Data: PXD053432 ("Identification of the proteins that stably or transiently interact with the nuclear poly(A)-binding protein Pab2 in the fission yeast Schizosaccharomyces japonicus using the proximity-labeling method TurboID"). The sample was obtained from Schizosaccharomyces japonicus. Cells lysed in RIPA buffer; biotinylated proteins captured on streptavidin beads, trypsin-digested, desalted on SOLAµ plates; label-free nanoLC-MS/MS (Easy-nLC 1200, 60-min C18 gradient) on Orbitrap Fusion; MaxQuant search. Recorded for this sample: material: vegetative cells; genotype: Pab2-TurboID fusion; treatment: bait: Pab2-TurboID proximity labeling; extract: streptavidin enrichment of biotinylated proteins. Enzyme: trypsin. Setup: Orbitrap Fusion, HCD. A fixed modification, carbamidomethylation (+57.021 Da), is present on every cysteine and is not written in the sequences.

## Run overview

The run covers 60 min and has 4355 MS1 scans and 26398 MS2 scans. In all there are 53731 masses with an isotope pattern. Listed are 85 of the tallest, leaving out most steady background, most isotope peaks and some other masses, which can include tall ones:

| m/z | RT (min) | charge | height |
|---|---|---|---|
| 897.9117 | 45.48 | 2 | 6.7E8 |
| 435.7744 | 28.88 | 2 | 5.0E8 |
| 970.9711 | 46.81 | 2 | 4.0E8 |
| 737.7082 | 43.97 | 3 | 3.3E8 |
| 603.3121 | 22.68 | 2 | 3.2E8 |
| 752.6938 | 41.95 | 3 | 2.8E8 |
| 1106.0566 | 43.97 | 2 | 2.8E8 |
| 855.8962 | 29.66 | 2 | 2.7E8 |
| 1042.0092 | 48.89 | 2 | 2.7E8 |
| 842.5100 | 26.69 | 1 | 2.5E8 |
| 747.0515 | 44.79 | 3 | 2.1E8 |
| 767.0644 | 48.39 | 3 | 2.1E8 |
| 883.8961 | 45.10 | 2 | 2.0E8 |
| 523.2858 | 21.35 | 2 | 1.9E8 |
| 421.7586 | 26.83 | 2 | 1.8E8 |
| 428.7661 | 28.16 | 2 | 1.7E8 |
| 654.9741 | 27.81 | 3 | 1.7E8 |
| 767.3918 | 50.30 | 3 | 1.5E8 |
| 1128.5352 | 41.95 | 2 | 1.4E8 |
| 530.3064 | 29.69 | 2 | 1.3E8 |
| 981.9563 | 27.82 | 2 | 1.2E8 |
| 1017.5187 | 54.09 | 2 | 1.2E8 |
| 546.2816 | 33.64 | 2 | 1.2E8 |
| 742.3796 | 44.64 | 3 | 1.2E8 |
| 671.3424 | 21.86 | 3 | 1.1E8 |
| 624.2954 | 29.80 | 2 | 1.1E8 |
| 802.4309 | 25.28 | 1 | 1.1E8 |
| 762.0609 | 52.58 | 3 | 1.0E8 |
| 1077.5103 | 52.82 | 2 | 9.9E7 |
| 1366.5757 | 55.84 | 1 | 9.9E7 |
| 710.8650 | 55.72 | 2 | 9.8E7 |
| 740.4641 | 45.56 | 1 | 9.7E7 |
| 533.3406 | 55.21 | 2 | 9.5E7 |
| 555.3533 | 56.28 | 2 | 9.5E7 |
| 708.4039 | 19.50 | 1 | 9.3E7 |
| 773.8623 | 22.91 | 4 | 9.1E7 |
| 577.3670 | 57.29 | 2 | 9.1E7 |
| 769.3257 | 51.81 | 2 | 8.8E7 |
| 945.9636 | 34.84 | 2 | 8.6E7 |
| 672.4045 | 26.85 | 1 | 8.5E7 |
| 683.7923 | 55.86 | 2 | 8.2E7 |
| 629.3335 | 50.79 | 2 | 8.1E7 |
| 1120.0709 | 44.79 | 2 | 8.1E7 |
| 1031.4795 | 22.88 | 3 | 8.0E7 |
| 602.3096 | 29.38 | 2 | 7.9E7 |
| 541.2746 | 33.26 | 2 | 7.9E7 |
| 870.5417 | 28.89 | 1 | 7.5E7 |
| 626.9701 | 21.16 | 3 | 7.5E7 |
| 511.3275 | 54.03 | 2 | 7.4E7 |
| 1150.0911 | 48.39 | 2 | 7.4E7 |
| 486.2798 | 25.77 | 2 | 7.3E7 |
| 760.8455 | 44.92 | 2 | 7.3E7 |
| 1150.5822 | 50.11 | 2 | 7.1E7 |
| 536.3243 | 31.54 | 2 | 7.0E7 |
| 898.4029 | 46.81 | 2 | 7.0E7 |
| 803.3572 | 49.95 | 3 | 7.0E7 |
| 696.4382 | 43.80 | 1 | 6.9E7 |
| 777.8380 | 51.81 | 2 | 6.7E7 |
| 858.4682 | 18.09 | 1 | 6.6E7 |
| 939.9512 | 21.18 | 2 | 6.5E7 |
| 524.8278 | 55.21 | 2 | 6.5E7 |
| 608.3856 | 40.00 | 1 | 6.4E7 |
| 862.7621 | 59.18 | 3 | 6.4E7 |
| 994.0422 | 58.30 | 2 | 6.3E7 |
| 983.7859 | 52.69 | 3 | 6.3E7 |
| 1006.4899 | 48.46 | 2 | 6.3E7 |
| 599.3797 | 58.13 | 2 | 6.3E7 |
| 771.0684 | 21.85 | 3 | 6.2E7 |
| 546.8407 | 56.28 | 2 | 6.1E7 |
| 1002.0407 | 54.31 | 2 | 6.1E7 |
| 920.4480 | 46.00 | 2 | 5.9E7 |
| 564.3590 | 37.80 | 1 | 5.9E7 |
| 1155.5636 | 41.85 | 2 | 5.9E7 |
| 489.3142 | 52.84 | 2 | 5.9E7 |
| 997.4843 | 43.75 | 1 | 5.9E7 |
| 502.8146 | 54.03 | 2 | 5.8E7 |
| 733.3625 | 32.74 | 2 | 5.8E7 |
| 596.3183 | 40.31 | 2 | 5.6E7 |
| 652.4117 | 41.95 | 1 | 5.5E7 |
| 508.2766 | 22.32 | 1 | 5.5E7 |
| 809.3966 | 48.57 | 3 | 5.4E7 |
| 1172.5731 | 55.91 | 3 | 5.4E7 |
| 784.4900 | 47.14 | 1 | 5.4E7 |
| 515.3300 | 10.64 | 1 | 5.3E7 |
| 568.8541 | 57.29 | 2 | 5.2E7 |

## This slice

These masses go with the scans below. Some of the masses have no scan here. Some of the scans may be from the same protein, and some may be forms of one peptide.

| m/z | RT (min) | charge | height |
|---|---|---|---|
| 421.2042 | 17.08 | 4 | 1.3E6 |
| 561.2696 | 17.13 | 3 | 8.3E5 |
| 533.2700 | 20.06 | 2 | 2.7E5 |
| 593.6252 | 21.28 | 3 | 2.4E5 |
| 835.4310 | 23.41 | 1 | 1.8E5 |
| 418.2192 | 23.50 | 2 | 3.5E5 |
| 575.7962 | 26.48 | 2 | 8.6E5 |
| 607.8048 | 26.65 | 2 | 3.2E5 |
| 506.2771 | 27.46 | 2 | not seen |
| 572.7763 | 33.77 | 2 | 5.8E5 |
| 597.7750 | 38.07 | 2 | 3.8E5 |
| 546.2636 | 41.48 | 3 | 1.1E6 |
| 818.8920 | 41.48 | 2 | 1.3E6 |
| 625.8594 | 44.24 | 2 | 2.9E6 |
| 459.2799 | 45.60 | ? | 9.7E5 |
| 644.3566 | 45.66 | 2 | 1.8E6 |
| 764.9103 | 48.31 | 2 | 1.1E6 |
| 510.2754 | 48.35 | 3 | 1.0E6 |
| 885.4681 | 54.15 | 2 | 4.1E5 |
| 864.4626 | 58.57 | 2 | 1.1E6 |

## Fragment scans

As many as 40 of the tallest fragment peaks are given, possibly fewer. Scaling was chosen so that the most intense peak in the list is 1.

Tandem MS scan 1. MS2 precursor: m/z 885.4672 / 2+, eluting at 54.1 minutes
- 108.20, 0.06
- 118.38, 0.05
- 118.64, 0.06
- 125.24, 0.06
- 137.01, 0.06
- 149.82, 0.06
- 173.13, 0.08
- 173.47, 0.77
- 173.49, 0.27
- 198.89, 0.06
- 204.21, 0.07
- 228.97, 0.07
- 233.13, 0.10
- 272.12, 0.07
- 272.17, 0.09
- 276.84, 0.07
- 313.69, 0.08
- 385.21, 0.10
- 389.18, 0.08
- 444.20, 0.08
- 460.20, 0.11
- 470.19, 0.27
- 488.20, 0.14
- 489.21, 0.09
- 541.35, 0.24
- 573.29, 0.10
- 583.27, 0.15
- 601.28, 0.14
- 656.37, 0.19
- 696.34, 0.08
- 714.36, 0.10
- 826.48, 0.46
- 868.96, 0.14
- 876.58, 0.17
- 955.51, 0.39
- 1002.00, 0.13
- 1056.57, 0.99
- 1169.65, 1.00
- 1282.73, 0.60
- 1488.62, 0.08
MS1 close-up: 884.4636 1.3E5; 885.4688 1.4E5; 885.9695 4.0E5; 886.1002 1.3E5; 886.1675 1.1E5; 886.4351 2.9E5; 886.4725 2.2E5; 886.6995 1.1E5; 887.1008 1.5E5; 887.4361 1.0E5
Peak labels:
- 272.17: y2 +PR
- 541.35: y5 +GVL
- 656.37: y6 +D
- 826.48: y8 +GI
- 955.51: y9 +E
- 1056.57: y10 +T
- 1169.65: y11 +L
- 1282.73: y12 +I
- 488.20: b5
- 601.28: b6 +I
- 714.36: b7 +L
- 470.19: b5-H2O
- 583.27: b6-H2O
- 460.20: a5
- 272.12: int. N[Deamidated]GV
- 385.21: int. N[Deamidated]GVI
Proposed peptide: SEN[Deamidated]GVILTEGIDGVLPR
Confidence: probable
From: 2'-phosphotransferase (tpt1, B6K5D9)

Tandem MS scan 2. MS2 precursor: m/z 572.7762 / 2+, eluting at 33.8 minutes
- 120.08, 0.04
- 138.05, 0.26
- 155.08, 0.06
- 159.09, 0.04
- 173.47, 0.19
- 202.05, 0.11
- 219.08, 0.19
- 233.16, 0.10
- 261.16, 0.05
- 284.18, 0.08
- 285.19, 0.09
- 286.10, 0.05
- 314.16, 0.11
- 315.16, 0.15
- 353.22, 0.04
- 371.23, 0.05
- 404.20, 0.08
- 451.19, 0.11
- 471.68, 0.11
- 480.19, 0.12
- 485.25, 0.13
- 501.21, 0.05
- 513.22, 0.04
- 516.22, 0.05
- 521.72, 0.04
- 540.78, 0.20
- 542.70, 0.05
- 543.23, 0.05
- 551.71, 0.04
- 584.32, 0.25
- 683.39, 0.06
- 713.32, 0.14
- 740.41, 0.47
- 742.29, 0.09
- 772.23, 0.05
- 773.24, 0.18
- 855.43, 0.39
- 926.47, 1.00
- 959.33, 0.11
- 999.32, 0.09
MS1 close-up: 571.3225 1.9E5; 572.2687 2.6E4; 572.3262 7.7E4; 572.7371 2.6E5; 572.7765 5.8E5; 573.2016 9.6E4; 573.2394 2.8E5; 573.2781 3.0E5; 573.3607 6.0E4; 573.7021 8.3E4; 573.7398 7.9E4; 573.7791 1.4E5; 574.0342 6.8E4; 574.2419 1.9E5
Peak labels:
- 485.25: y3 +FYR
- 584.32: y4 +V
- 683.39: y5 +V
- 740.41: y6 +G
- 855.43: y7 +D
- 926.47: y8 +A
- 219.08: b2 +AM[Oxidation]
- 155.08: b2-CH4SO
- 540.78: precursor-CH4SO++
- 120.08: F immonium
Proposed peptide: AM[Oxidation]ADGVVFYR
Confidence: secure
From: 2'-phosphotransferase (tpt1, B6K5D9)

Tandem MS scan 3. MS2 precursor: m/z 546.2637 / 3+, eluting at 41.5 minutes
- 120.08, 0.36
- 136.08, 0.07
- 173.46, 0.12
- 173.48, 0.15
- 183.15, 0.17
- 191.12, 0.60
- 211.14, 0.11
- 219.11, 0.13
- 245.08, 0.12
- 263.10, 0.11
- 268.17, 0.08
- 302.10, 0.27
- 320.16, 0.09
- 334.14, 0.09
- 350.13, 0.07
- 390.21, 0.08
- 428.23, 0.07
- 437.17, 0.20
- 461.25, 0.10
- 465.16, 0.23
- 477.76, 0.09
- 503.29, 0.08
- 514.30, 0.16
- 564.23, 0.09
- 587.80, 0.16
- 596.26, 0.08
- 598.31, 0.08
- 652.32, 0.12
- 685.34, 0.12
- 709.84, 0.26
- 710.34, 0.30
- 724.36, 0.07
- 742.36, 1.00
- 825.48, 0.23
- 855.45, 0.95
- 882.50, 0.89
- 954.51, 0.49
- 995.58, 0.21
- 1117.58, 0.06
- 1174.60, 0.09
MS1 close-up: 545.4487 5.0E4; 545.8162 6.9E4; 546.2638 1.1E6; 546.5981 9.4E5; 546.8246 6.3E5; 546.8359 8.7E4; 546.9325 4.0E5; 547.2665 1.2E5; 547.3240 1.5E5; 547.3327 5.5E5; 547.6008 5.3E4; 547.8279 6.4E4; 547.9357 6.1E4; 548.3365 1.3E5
Peak labels:
- 390.21: y3 +GWK
- 461.25: y4 +A
- 598.31: y5 +H
- 685.34: y6 +S
- 742.36: y7 +G
- 855.45: y8 +L
- 428.23: y8++
- 954.51: y9 +V
- 477.76: y9++
- 1117.58: y10 +Y
- 1174.60: y11 +G
- 587.80: y11++
- 652.32: y12++ +E
- 709.84: y13++ +D
- 219.11: b2 +AF
- 334.14: b3 +D
- 724.36: y7-H2O
- 191.12: a2
- 245.08: int. DE
- 263.10: int. FD
- 302.10: int. DEG
- 320.16: int. GYV
- 350.13: int. EGY
- 465.16: int. DEGY
- 120.08: F immonium
- 136.08: Y immonium
- 710.34: y13++ isotope
Proposed peptide: AFDEGYVLGSHAGWK
Confidence: secure
From: 2'-phosphotransferase (tpt1, B6K5D9)

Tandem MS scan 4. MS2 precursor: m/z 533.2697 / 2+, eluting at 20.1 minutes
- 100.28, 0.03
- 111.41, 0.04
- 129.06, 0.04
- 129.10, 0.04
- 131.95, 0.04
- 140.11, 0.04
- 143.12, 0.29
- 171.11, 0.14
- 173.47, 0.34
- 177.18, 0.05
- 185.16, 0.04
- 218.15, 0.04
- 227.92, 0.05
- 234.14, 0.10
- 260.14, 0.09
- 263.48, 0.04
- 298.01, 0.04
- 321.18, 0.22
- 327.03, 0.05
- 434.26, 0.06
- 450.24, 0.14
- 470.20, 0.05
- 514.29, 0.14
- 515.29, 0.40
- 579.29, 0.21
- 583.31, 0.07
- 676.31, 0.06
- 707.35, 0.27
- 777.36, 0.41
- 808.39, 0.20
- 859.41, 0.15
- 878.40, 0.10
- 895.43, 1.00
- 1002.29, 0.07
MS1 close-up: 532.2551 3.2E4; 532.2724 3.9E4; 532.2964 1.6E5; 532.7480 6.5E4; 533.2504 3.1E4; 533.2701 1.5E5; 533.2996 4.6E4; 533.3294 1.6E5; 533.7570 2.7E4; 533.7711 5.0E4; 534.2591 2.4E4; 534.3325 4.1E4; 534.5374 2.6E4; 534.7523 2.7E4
Peak labels:
- 450.24: y3 +FQR
- 579.29: y4 +E
- 707.35: y5 +Q
- 808.39: y6 +T
- 895.43: y7 +S
- 171.11: b2 +AV
- 878.40: y7-NH3
- 143.12: a2
Proposed peptide: AVSTQEFQR
Confidence: secure
From: 2'-phosphotransferase (tpt1, B6K5D9)

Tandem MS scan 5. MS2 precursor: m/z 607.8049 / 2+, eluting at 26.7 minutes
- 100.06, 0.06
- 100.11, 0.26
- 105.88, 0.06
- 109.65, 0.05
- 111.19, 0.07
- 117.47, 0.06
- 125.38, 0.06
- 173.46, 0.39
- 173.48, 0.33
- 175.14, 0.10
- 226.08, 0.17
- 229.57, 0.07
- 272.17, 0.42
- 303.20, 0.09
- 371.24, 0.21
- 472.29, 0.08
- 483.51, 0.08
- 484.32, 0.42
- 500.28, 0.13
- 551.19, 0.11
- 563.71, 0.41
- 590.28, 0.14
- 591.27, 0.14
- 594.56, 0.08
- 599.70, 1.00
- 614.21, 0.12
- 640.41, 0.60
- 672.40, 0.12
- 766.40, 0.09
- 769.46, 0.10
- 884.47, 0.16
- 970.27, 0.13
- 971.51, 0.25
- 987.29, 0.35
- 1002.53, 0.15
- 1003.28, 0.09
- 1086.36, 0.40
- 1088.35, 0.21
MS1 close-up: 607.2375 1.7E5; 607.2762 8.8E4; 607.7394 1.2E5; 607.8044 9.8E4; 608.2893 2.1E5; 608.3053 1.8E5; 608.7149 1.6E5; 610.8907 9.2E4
Peak labels:
- 272.17: y2 +PR
- 371.24: y3 +V
- 484.32: y4 +L
- 640.41: y6 +GV
- 769.46: y7 +E
- 884.47: y8 +D
- 971.51: y9 +S
- 226.08: b2-H2O
- 614.21: b6-H2O
Proposed peptide: ENSDEGVLVPR
Confidence: secure
From: Histidine--tRNA ligase, mitochondrial (hrs1, B6JXG4)

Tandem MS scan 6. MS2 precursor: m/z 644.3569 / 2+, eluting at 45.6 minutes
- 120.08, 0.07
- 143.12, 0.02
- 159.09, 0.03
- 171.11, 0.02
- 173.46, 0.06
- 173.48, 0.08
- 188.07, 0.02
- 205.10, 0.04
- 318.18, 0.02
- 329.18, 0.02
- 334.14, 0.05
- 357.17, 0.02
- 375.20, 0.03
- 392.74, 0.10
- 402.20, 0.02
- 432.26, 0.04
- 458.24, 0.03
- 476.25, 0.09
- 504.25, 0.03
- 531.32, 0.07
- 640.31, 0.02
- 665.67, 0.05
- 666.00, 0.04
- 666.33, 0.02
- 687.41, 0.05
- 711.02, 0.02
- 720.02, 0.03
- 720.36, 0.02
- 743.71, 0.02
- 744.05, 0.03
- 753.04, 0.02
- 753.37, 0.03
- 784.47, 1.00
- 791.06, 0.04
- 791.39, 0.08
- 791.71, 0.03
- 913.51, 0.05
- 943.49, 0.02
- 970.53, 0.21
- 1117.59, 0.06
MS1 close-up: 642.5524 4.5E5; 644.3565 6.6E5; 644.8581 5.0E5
Peak labels:
- 432.26: y4
- 531.32: y5 +V
- 687.41: y7 +GV
- 784.47: y8 +P
- 392.74: y8++
- 913.51: y9 +E
- 970.53: y10 +G
- 1117.59: y11 +F
- 171.11: b2 +GL
- 318.18: b3 +F
- 375.20: b4 +G
- 504.25: b5 +E
- 943.49: b10
- 640.31: b7-H2O
- 143.12: a2
- 476.25: a5
- 205.10: int. FG
- 334.14: int. FGE
- 120.08: F immonium
Proposed peptide: GLFGEPGVVSGIR
Confidence: secure
From: 2'-phosphotransferase (tpt1, B6K5D9)

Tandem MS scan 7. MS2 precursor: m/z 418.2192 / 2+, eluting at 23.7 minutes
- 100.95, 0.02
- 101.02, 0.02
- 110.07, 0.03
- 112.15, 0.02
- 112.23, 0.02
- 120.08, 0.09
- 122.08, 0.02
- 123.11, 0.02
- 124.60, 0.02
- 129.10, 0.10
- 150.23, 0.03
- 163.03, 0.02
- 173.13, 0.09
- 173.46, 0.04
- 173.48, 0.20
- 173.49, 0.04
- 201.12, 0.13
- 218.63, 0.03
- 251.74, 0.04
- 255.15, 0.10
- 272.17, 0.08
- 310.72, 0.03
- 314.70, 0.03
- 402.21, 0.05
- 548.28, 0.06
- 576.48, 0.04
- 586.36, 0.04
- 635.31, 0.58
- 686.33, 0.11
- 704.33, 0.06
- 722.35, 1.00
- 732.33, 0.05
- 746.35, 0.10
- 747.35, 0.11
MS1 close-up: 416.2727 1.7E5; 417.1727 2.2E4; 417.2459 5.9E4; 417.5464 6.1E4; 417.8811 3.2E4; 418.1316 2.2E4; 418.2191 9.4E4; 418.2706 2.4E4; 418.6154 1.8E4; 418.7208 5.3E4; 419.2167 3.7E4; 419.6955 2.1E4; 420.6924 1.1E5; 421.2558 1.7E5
Peak labels:
- 272.17: y2 +PR
- 548.28: y4 +EF
- 635.31: y5 +S
- 722.35: y6 +S
- 201.12: b2 +IS
- 255.15: y2-NH3
- 402.21: y3-NH3
- 704.33: y6-H2O
- 173.13: a2
- 120.08: F immonium
Proposed peptide: ISSEFPR
Confidence: secure
From: 2'-phosphotransferase (tpt1, B6K5D9)

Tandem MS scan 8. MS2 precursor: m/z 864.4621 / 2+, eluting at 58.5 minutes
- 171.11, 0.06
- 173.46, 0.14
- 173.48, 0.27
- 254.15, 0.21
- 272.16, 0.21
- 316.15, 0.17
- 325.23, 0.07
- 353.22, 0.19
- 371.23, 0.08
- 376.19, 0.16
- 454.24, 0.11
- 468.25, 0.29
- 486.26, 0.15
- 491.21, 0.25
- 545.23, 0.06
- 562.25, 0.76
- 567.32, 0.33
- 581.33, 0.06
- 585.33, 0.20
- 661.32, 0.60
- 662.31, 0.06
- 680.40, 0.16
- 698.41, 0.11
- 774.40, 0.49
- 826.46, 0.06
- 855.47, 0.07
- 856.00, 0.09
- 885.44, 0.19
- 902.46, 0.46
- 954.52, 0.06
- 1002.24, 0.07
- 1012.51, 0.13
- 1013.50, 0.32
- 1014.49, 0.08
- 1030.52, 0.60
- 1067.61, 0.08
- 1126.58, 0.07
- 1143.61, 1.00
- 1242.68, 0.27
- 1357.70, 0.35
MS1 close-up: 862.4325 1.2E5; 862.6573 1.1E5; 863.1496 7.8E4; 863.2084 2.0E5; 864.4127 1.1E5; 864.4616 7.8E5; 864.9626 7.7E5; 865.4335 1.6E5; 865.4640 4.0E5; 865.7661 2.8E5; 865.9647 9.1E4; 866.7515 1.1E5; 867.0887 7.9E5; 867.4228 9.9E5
Peak labels:
- 376.19: y3 +NDK
- 491.21: y4 +D
- 562.25: y5 +A
- 661.32: y6 +V
- 774.40: y7 +I
- 902.46: y8 +Q
- 1030.52: y9 +Q
- 1143.61: y10 +L
- 1242.68: y11 +V
- 1357.70: y12 +D
- 171.11: b2 +GL
- 272.16: b3 +T
- 371.23: b4 +V
- 486.26: b5 +D
- 585.33: b6 +V
- 698.41: b7 +L
- 954.52: b9 +QQ
- 545.23: y5-NH3
- 885.44: y8-NH3
- 1012.51: y9-H2O
- 1013.50: y9-NH3
- 1126.58: y10-NH3
- 254.15: b3-H2O
- 353.22: b4-H2O
- 468.25: b5-H2O
- 567.32: b6-H2O
- 680.40: b7-H2O
- 316.15: int. TVD
Proposed peptide: GLTVDVLQQIVADNDK
Confidence: secure
From: 2'-phosphotransferase (tpt1, B6K5D9)

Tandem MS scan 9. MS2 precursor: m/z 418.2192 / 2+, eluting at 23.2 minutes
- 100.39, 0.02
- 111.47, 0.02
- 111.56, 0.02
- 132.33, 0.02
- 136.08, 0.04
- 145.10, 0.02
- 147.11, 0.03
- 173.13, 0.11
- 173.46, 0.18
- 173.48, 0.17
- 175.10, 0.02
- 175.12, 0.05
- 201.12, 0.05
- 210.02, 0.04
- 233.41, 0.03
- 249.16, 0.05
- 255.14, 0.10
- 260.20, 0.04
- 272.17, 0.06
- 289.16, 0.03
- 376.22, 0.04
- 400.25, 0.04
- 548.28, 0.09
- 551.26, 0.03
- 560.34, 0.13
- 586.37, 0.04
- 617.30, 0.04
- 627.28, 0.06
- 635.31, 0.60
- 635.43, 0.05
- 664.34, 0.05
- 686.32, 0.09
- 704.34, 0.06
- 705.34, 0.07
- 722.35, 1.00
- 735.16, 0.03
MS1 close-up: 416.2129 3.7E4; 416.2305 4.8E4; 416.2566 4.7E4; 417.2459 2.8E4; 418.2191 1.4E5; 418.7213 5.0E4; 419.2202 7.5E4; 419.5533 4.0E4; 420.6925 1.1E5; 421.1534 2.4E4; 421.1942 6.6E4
Same precursor as scan 7. The peaks in common include that scan's b2, y2, y4, y5 and y6.
Peak labels:
- 175.12: y1 +R
- 272.17: y2 +P
- 548.28: y4 +EF
- 635.31: y5 +S
- 722.35: y6 +S
- 201.12: b2 +IS
- 255.14: y2-NH3
- 704.34: y6-H2O
- 173.13: a2
Proposed peptide: ISSEFPR
Confidence: secure
From: 2'-phosphotransferase (tpt1, B6K5D9)

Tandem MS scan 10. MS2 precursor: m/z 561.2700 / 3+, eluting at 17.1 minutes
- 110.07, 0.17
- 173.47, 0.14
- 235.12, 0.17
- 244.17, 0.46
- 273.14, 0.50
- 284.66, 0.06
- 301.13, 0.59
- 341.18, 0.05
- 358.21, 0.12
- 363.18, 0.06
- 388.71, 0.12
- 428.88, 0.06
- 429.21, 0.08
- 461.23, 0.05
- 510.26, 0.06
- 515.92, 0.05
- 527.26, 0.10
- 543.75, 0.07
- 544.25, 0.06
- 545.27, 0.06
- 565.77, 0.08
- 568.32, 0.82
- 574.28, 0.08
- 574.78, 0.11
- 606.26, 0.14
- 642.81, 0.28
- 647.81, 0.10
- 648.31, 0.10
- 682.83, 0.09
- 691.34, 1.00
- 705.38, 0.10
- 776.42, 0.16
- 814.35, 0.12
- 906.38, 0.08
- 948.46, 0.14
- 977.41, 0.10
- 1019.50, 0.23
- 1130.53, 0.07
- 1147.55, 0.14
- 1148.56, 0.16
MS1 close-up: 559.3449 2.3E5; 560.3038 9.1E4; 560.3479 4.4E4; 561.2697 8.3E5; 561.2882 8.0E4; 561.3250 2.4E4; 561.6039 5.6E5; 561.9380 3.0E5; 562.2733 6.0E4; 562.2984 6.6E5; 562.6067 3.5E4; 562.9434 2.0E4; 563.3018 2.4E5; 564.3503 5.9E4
Peak labels:
- 568.32: y5
- 284.66: y5++
- 705.38: y6 +H
- 776.42: y7 +A
- 388.71: y7++
- 948.46: y9 +GD
- 1019.50: y10 +A
- 510.26: y10++
- 1147.55: y11 +Q
- 574.28: y11++
- 642.81: y12++ +H
- 428.88: y12+++
- 691.34: y13++ +P
- 461.23: y13+++
- 301.13: b2 +HY
- 906.38: b8
- 977.41: b9 +A
- 606.26: b11++ +HP
- 1130.53: y11-NH3
- 565.77: y11-NH3++
- 682.83: y13-NH3++
- 273.14: a2
- 235.12: int. PH
- 363.18: int. PHQ
- 110.07: H immonium
- 429.21: y12+++ isotope
- 574.78: y11++ isotope
- 1148.56: y11 isotope
Proposed peptide: HYPHQAGDAHPQAPR
Confidence: secure
From: 2'-phosphotransferase (tpt1, B6K5D9)

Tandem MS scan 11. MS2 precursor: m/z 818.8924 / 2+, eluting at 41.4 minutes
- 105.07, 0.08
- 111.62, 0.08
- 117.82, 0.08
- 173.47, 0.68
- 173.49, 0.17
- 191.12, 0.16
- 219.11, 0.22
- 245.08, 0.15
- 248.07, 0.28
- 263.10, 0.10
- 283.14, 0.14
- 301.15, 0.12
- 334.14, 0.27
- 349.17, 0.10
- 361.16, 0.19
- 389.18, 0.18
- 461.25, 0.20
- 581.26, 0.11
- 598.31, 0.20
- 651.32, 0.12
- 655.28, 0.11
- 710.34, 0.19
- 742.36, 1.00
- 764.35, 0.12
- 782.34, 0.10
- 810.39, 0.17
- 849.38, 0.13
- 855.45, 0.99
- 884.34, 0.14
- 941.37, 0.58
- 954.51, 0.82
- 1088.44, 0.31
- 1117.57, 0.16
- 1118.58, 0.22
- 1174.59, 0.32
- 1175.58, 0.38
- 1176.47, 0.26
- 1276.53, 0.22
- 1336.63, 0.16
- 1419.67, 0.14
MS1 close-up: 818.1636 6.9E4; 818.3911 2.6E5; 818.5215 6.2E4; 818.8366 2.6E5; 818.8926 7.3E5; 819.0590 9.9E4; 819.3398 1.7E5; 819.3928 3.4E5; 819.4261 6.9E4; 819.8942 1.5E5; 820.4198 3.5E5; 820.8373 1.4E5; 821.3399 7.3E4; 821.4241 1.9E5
Same neutral mass as scan 3, in a different charge state and at about the same time. Shared peaks include that scan's b3, y4, y5, y7, y8, y9, y10 and y11.
Peak labels:
- 461.25: y4
- 598.31: y5 +H
- 742.36: y7 +GS
- 855.45: y8 +L
- 954.51: y9 +V
- 1117.57: y10 +Y
- 1174.59: y11 +G
- 219.11: b2 +AF
- 334.14: b3 +D
- 782.34: b7
- 191.12: a2
- 810.39: precursor-NH3++
- 245.08: int. DE
- 263.10: int. FD
- 1118.58: y10 isotope
Proposed peptide: AFDEGYVLGSHAGWK
Confidence: secure
From: 2'-phosphotransferase (tpt1, B6K5D9)

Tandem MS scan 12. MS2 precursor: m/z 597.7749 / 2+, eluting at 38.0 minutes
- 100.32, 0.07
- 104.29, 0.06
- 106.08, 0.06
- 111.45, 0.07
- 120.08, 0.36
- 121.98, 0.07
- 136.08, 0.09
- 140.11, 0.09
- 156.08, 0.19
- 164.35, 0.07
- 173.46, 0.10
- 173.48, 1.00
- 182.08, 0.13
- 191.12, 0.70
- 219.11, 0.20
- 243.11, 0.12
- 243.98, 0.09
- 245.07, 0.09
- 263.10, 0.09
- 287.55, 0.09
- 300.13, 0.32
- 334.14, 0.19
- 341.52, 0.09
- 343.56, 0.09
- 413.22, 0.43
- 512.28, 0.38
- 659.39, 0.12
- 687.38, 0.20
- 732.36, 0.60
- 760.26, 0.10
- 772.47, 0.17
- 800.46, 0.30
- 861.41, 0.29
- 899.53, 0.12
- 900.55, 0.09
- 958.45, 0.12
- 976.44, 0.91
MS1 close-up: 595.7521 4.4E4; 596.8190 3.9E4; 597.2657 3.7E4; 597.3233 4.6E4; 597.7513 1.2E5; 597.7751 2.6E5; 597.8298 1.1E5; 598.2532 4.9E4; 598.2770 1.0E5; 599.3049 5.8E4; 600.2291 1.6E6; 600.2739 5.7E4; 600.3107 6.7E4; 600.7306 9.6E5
Against scan 3, this peptide measures about 442.23 Da lighter. Recurring here: scan 3's b2 and b3. Moved by the same mass: scan 3's y5 to 156.08 (y1 here), y6 to 243.11 (y2 here), y7 to 300.13 (y3 here), y8 to 413.22 (y4 here), y9 to 512.28 (y5 here).
Peak labels:
- 156.08: y1 +H
- 243.11: y2 +S
- 300.13: y3 +G
- 413.22: y4 +L
- 512.28: y5 +V
- 732.36: y7 +GY
- 861.41: y8 +E
- 976.44: y9 +D
- 219.11: b2 +AF
- 334.14: b3 +D
- 191.12: a2
- 263.10: int. FD
- 120.08: F immonium
- 136.08: Y immonium
Proposed peptide: AFDEGYVLGSH
Confidence: secure
From: 2'-phosphotransferase (tpt1, B6K5D9)

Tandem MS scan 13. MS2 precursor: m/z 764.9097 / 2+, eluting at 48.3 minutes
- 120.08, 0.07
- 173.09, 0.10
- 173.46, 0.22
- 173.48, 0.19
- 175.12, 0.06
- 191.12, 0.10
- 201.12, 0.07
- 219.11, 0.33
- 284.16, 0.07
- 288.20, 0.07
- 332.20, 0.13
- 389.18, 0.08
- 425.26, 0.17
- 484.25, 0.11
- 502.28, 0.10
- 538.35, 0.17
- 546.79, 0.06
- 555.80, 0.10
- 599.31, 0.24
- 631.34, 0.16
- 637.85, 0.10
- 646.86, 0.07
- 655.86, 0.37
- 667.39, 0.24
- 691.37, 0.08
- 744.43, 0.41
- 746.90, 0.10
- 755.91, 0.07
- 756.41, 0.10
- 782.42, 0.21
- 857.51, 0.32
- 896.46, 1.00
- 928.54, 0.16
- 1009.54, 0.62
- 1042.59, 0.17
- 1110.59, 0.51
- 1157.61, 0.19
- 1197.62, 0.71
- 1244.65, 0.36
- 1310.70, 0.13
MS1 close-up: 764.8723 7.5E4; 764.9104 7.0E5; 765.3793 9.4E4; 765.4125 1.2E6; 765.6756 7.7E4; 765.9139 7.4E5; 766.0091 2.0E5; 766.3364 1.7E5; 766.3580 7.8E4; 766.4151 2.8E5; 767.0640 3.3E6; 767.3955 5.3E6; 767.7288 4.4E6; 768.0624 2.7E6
Peak labels:
- 175.12: y1 +R
- 288.20: y2 +I
- 425.26: y3 +H
- 538.35: y4 +L
- 667.39: y5 +E
- 782.42: y6 +D
- 896.46: y7 +N
- 1009.54: y8 +I
- 1110.59: y9 +T
- 555.80: y9++
- 1197.62: y10 +S
- 599.31: y10++
- 1310.70: y11 +L
- 655.86: y11++
- 691.37: y12++ +A
- 219.11: b2 +FA
- 332.20: b3 +L
- 546.79: y9-H2O++
- 646.86: y11-H2O++
- 191.12: a2
- 755.91: precursor-H2O++
- 201.12: int. LS
- 120.08: F immonium
- 756.41: precursor-H2O++ isotope
Proposed peptide: FALSTINDELHIR
Confidence: secure
From: 2'-phosphotransferase (tpt1, B6K5D9)

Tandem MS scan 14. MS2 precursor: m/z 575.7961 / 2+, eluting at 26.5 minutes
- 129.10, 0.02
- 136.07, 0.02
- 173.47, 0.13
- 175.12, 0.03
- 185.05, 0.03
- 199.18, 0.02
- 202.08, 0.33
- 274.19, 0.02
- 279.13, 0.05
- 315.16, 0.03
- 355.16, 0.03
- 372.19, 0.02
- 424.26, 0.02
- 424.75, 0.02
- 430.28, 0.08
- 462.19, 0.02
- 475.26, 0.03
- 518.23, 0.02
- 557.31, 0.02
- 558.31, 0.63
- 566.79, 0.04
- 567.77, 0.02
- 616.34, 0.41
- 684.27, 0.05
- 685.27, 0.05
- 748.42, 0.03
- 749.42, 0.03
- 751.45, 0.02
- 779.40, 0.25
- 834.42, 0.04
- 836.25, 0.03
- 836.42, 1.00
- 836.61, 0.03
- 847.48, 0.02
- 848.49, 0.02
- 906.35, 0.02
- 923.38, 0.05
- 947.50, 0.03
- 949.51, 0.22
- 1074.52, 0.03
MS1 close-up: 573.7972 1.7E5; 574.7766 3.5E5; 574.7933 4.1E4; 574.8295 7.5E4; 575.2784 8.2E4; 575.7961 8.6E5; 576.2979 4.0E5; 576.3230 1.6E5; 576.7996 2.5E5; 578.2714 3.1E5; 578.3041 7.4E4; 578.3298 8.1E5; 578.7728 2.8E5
Peak labels:
- 175.12: y1 +R
- 274.19: y2 +V
- 430.28: y4 +GV
- 616.34: y6 +GE
- 779.40: y7 +Y
- 836.42: y8 +G
- 949.51: y9 +I
- 475.26: y9++
- 202.08: b2 +SN
- 315.16: b3 +I
- 372.19: b4 +G
- 185.05: b2-NH3
- 355.16: b4-NH3
- 566.79: precursor-H2O++
- 136.07: Y immonium
Proposed peptide: SNIGYGEGVVR
Confidence: secure
From: 2'-phosphotransferase (tpt1, B6K5D9)

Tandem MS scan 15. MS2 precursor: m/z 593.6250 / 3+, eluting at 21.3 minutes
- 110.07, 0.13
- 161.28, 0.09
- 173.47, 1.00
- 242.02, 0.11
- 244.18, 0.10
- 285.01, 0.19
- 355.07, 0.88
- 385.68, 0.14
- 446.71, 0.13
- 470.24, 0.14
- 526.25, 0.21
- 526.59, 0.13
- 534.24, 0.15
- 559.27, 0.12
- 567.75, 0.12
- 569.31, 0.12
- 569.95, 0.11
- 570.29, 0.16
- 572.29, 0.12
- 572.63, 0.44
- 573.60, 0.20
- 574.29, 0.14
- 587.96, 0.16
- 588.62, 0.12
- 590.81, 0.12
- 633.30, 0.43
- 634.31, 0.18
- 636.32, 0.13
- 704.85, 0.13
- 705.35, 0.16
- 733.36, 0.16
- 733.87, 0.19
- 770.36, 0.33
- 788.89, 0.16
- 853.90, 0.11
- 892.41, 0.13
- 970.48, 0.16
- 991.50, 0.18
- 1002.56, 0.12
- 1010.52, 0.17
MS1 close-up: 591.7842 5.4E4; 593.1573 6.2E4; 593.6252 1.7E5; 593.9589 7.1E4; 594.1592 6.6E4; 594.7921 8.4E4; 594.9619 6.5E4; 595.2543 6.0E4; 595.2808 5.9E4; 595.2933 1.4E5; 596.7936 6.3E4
Peak labels:
- 534.24: y4
- 633.30: y5 +V
- 770.36: y6 +H
- 385.68: y6++
- 970.48: y8 +TV
- 636.32: y11++ +SLT
- 704.85: y12++ +H
- 733.36: y13++ +G
- 569.95: y15+++ +NQ
- 470.24: y4-CH4SO
- 569.31: y5-CH4SO
- 788.89: y14-NH3++
- 892.41: b9-H2O
- 446.71: b9-H2O++
- 991.50: b10-H2O
- 572.29: precursor-CH4SO+++
- 587.96: precursor-NH3+++
- 110.07: H immonium
- 570.29: y15+++ isotope
- 705.35: y12++ isotope
- 733.87: y13++ isotope
Proposed peptide: ANQGHSLTTVHVDM[Oxidation]PR
Confidence: probable
From: 2'-phosphotransferase (tpt1, B6K5D9)

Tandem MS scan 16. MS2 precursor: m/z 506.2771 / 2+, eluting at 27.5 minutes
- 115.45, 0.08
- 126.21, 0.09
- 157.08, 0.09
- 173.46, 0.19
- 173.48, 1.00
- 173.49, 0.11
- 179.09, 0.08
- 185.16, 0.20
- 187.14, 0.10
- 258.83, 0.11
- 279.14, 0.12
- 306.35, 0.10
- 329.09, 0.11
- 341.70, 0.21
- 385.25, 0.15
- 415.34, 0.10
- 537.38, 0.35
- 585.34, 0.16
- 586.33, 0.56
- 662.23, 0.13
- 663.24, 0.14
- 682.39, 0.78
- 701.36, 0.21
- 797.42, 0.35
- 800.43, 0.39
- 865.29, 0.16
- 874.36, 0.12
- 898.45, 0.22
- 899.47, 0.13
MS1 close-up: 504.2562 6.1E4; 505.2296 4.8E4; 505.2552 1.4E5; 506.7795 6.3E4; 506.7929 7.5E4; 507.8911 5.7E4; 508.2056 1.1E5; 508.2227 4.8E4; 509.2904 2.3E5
Peak labels:
- 385.25: y3 +IPR
- 585.34: y5 +AE
- 682.39: y6 +P
- 341.70: y6++
- 797.42: y7 +D
- 898.45: y8 +T
- 187.14: a2
Proposed peptide: ITDPAEIPR
Confidence: secure
From: 2'-phosphotransferase (tpt1, B6K5D9)

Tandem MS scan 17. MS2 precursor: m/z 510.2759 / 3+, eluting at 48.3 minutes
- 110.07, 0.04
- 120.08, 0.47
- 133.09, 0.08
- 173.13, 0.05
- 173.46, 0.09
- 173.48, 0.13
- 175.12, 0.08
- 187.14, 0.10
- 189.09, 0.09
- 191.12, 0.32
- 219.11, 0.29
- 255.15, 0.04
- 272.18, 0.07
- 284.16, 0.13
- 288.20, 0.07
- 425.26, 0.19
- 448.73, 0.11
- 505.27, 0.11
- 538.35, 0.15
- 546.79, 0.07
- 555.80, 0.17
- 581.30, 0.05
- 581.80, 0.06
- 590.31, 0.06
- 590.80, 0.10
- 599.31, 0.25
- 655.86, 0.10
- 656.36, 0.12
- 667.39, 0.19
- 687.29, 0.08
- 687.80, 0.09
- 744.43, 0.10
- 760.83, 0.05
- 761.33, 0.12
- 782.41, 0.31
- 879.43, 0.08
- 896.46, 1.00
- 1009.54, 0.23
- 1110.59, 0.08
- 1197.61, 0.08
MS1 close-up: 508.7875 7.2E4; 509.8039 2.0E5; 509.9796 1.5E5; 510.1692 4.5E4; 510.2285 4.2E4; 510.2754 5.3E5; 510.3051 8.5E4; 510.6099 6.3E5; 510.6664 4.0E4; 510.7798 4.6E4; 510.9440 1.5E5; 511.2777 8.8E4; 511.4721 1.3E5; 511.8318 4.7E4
Same neutral mass as scan 13, at another charge and at about the same time. Recurring here: that scan's y6, y7, y8, y9, y9++, y10, y10++ and y11++.
Peak labels:
- 175.12: y1 +R
- 288.20: y2 +I
- 425.26: y3 +H
- 538.35: y4 +L
- 667.39: y5 +E
- 782.41: y6 +D
- 896.46: y7 +N
- 448.73: y7++
- 1009.54: y8 +I
- 505.27: y8++
- 1110.59: y9 +T
- 555.80: y9++
- 1197.61: y10 +S
- 599.31: y10++
- 655.86: y11++ +L
- 219.11: b2 +FA
- 879.43: y7-NH3
- 546.79: y9-H2O++
- 590.31: y10-H2O++
- 590.80: y10-NH3++
- 191.12: a2
- 189.09: int. ST
- 110.07: H immonium
- 120.08: F immonium
- 656.36: y11++ isotope
Proposed peptide: FALSTINDELHIR
Confidence: secure
From: 2'-phosphotransferase (tpt1, B6K5D9)

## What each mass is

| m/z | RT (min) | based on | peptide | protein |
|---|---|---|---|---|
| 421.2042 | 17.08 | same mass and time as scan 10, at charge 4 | HYPHQAGDAHPQAPR | tpt1 |
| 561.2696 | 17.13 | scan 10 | HYPHQAGDAHPQAPR | tpt1 |
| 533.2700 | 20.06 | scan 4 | AVSTQEFQR | tpt1 |
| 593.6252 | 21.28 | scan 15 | ANQGHSLTTVHVDM[Oxidation]PR | tpt1 |
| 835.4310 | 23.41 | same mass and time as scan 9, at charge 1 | ISSEFPR | tpt1 |
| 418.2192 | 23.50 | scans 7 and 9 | ISSEFPR | tpt1 |
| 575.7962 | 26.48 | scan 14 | SNIGYGEGVVR | tpt1 |
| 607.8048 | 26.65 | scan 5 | ENSDEGVLVPR | hrs1 |
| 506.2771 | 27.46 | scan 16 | ITDPAEIPR | tpt1 |
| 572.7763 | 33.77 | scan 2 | AM[Oxidation]ADGVVFYR | tpt1 |
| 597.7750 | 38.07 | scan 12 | AFDEGYVLGSH | tpt1 |
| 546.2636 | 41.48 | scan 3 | AFDEGYVLGSHAGWK | tpt1 |
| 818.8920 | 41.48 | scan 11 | AFDEGYVLGSHAGWK | tpt1 |
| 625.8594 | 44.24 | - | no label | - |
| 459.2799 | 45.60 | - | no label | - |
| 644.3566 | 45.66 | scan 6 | GLFGEPGVVSGIR | tpt1 |
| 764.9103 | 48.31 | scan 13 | FALSTINDELHIR | tpt1 |
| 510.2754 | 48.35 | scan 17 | FALSTINDELHIR | tpt1 |
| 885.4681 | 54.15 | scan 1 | SEN[Deamidated]GVILTEGIDGVLPR | tpt1 |
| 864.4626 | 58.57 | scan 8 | GLTVDVLQQIVADNDK | tpt1 |

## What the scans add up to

- Scans 1, 2, 3, 4, 6, 7, 8, 9, 10, 11, 12, 13, 14, 15, 16 and 17: 13 peptides of 2'-phosphotransferase (tpt1, B6K5D9). These scans cover residues 48-63, 66-103, 134-146, 160-186, 247-255, 261-271, 280-294, 310-324 and 351-357 of its 373 residues.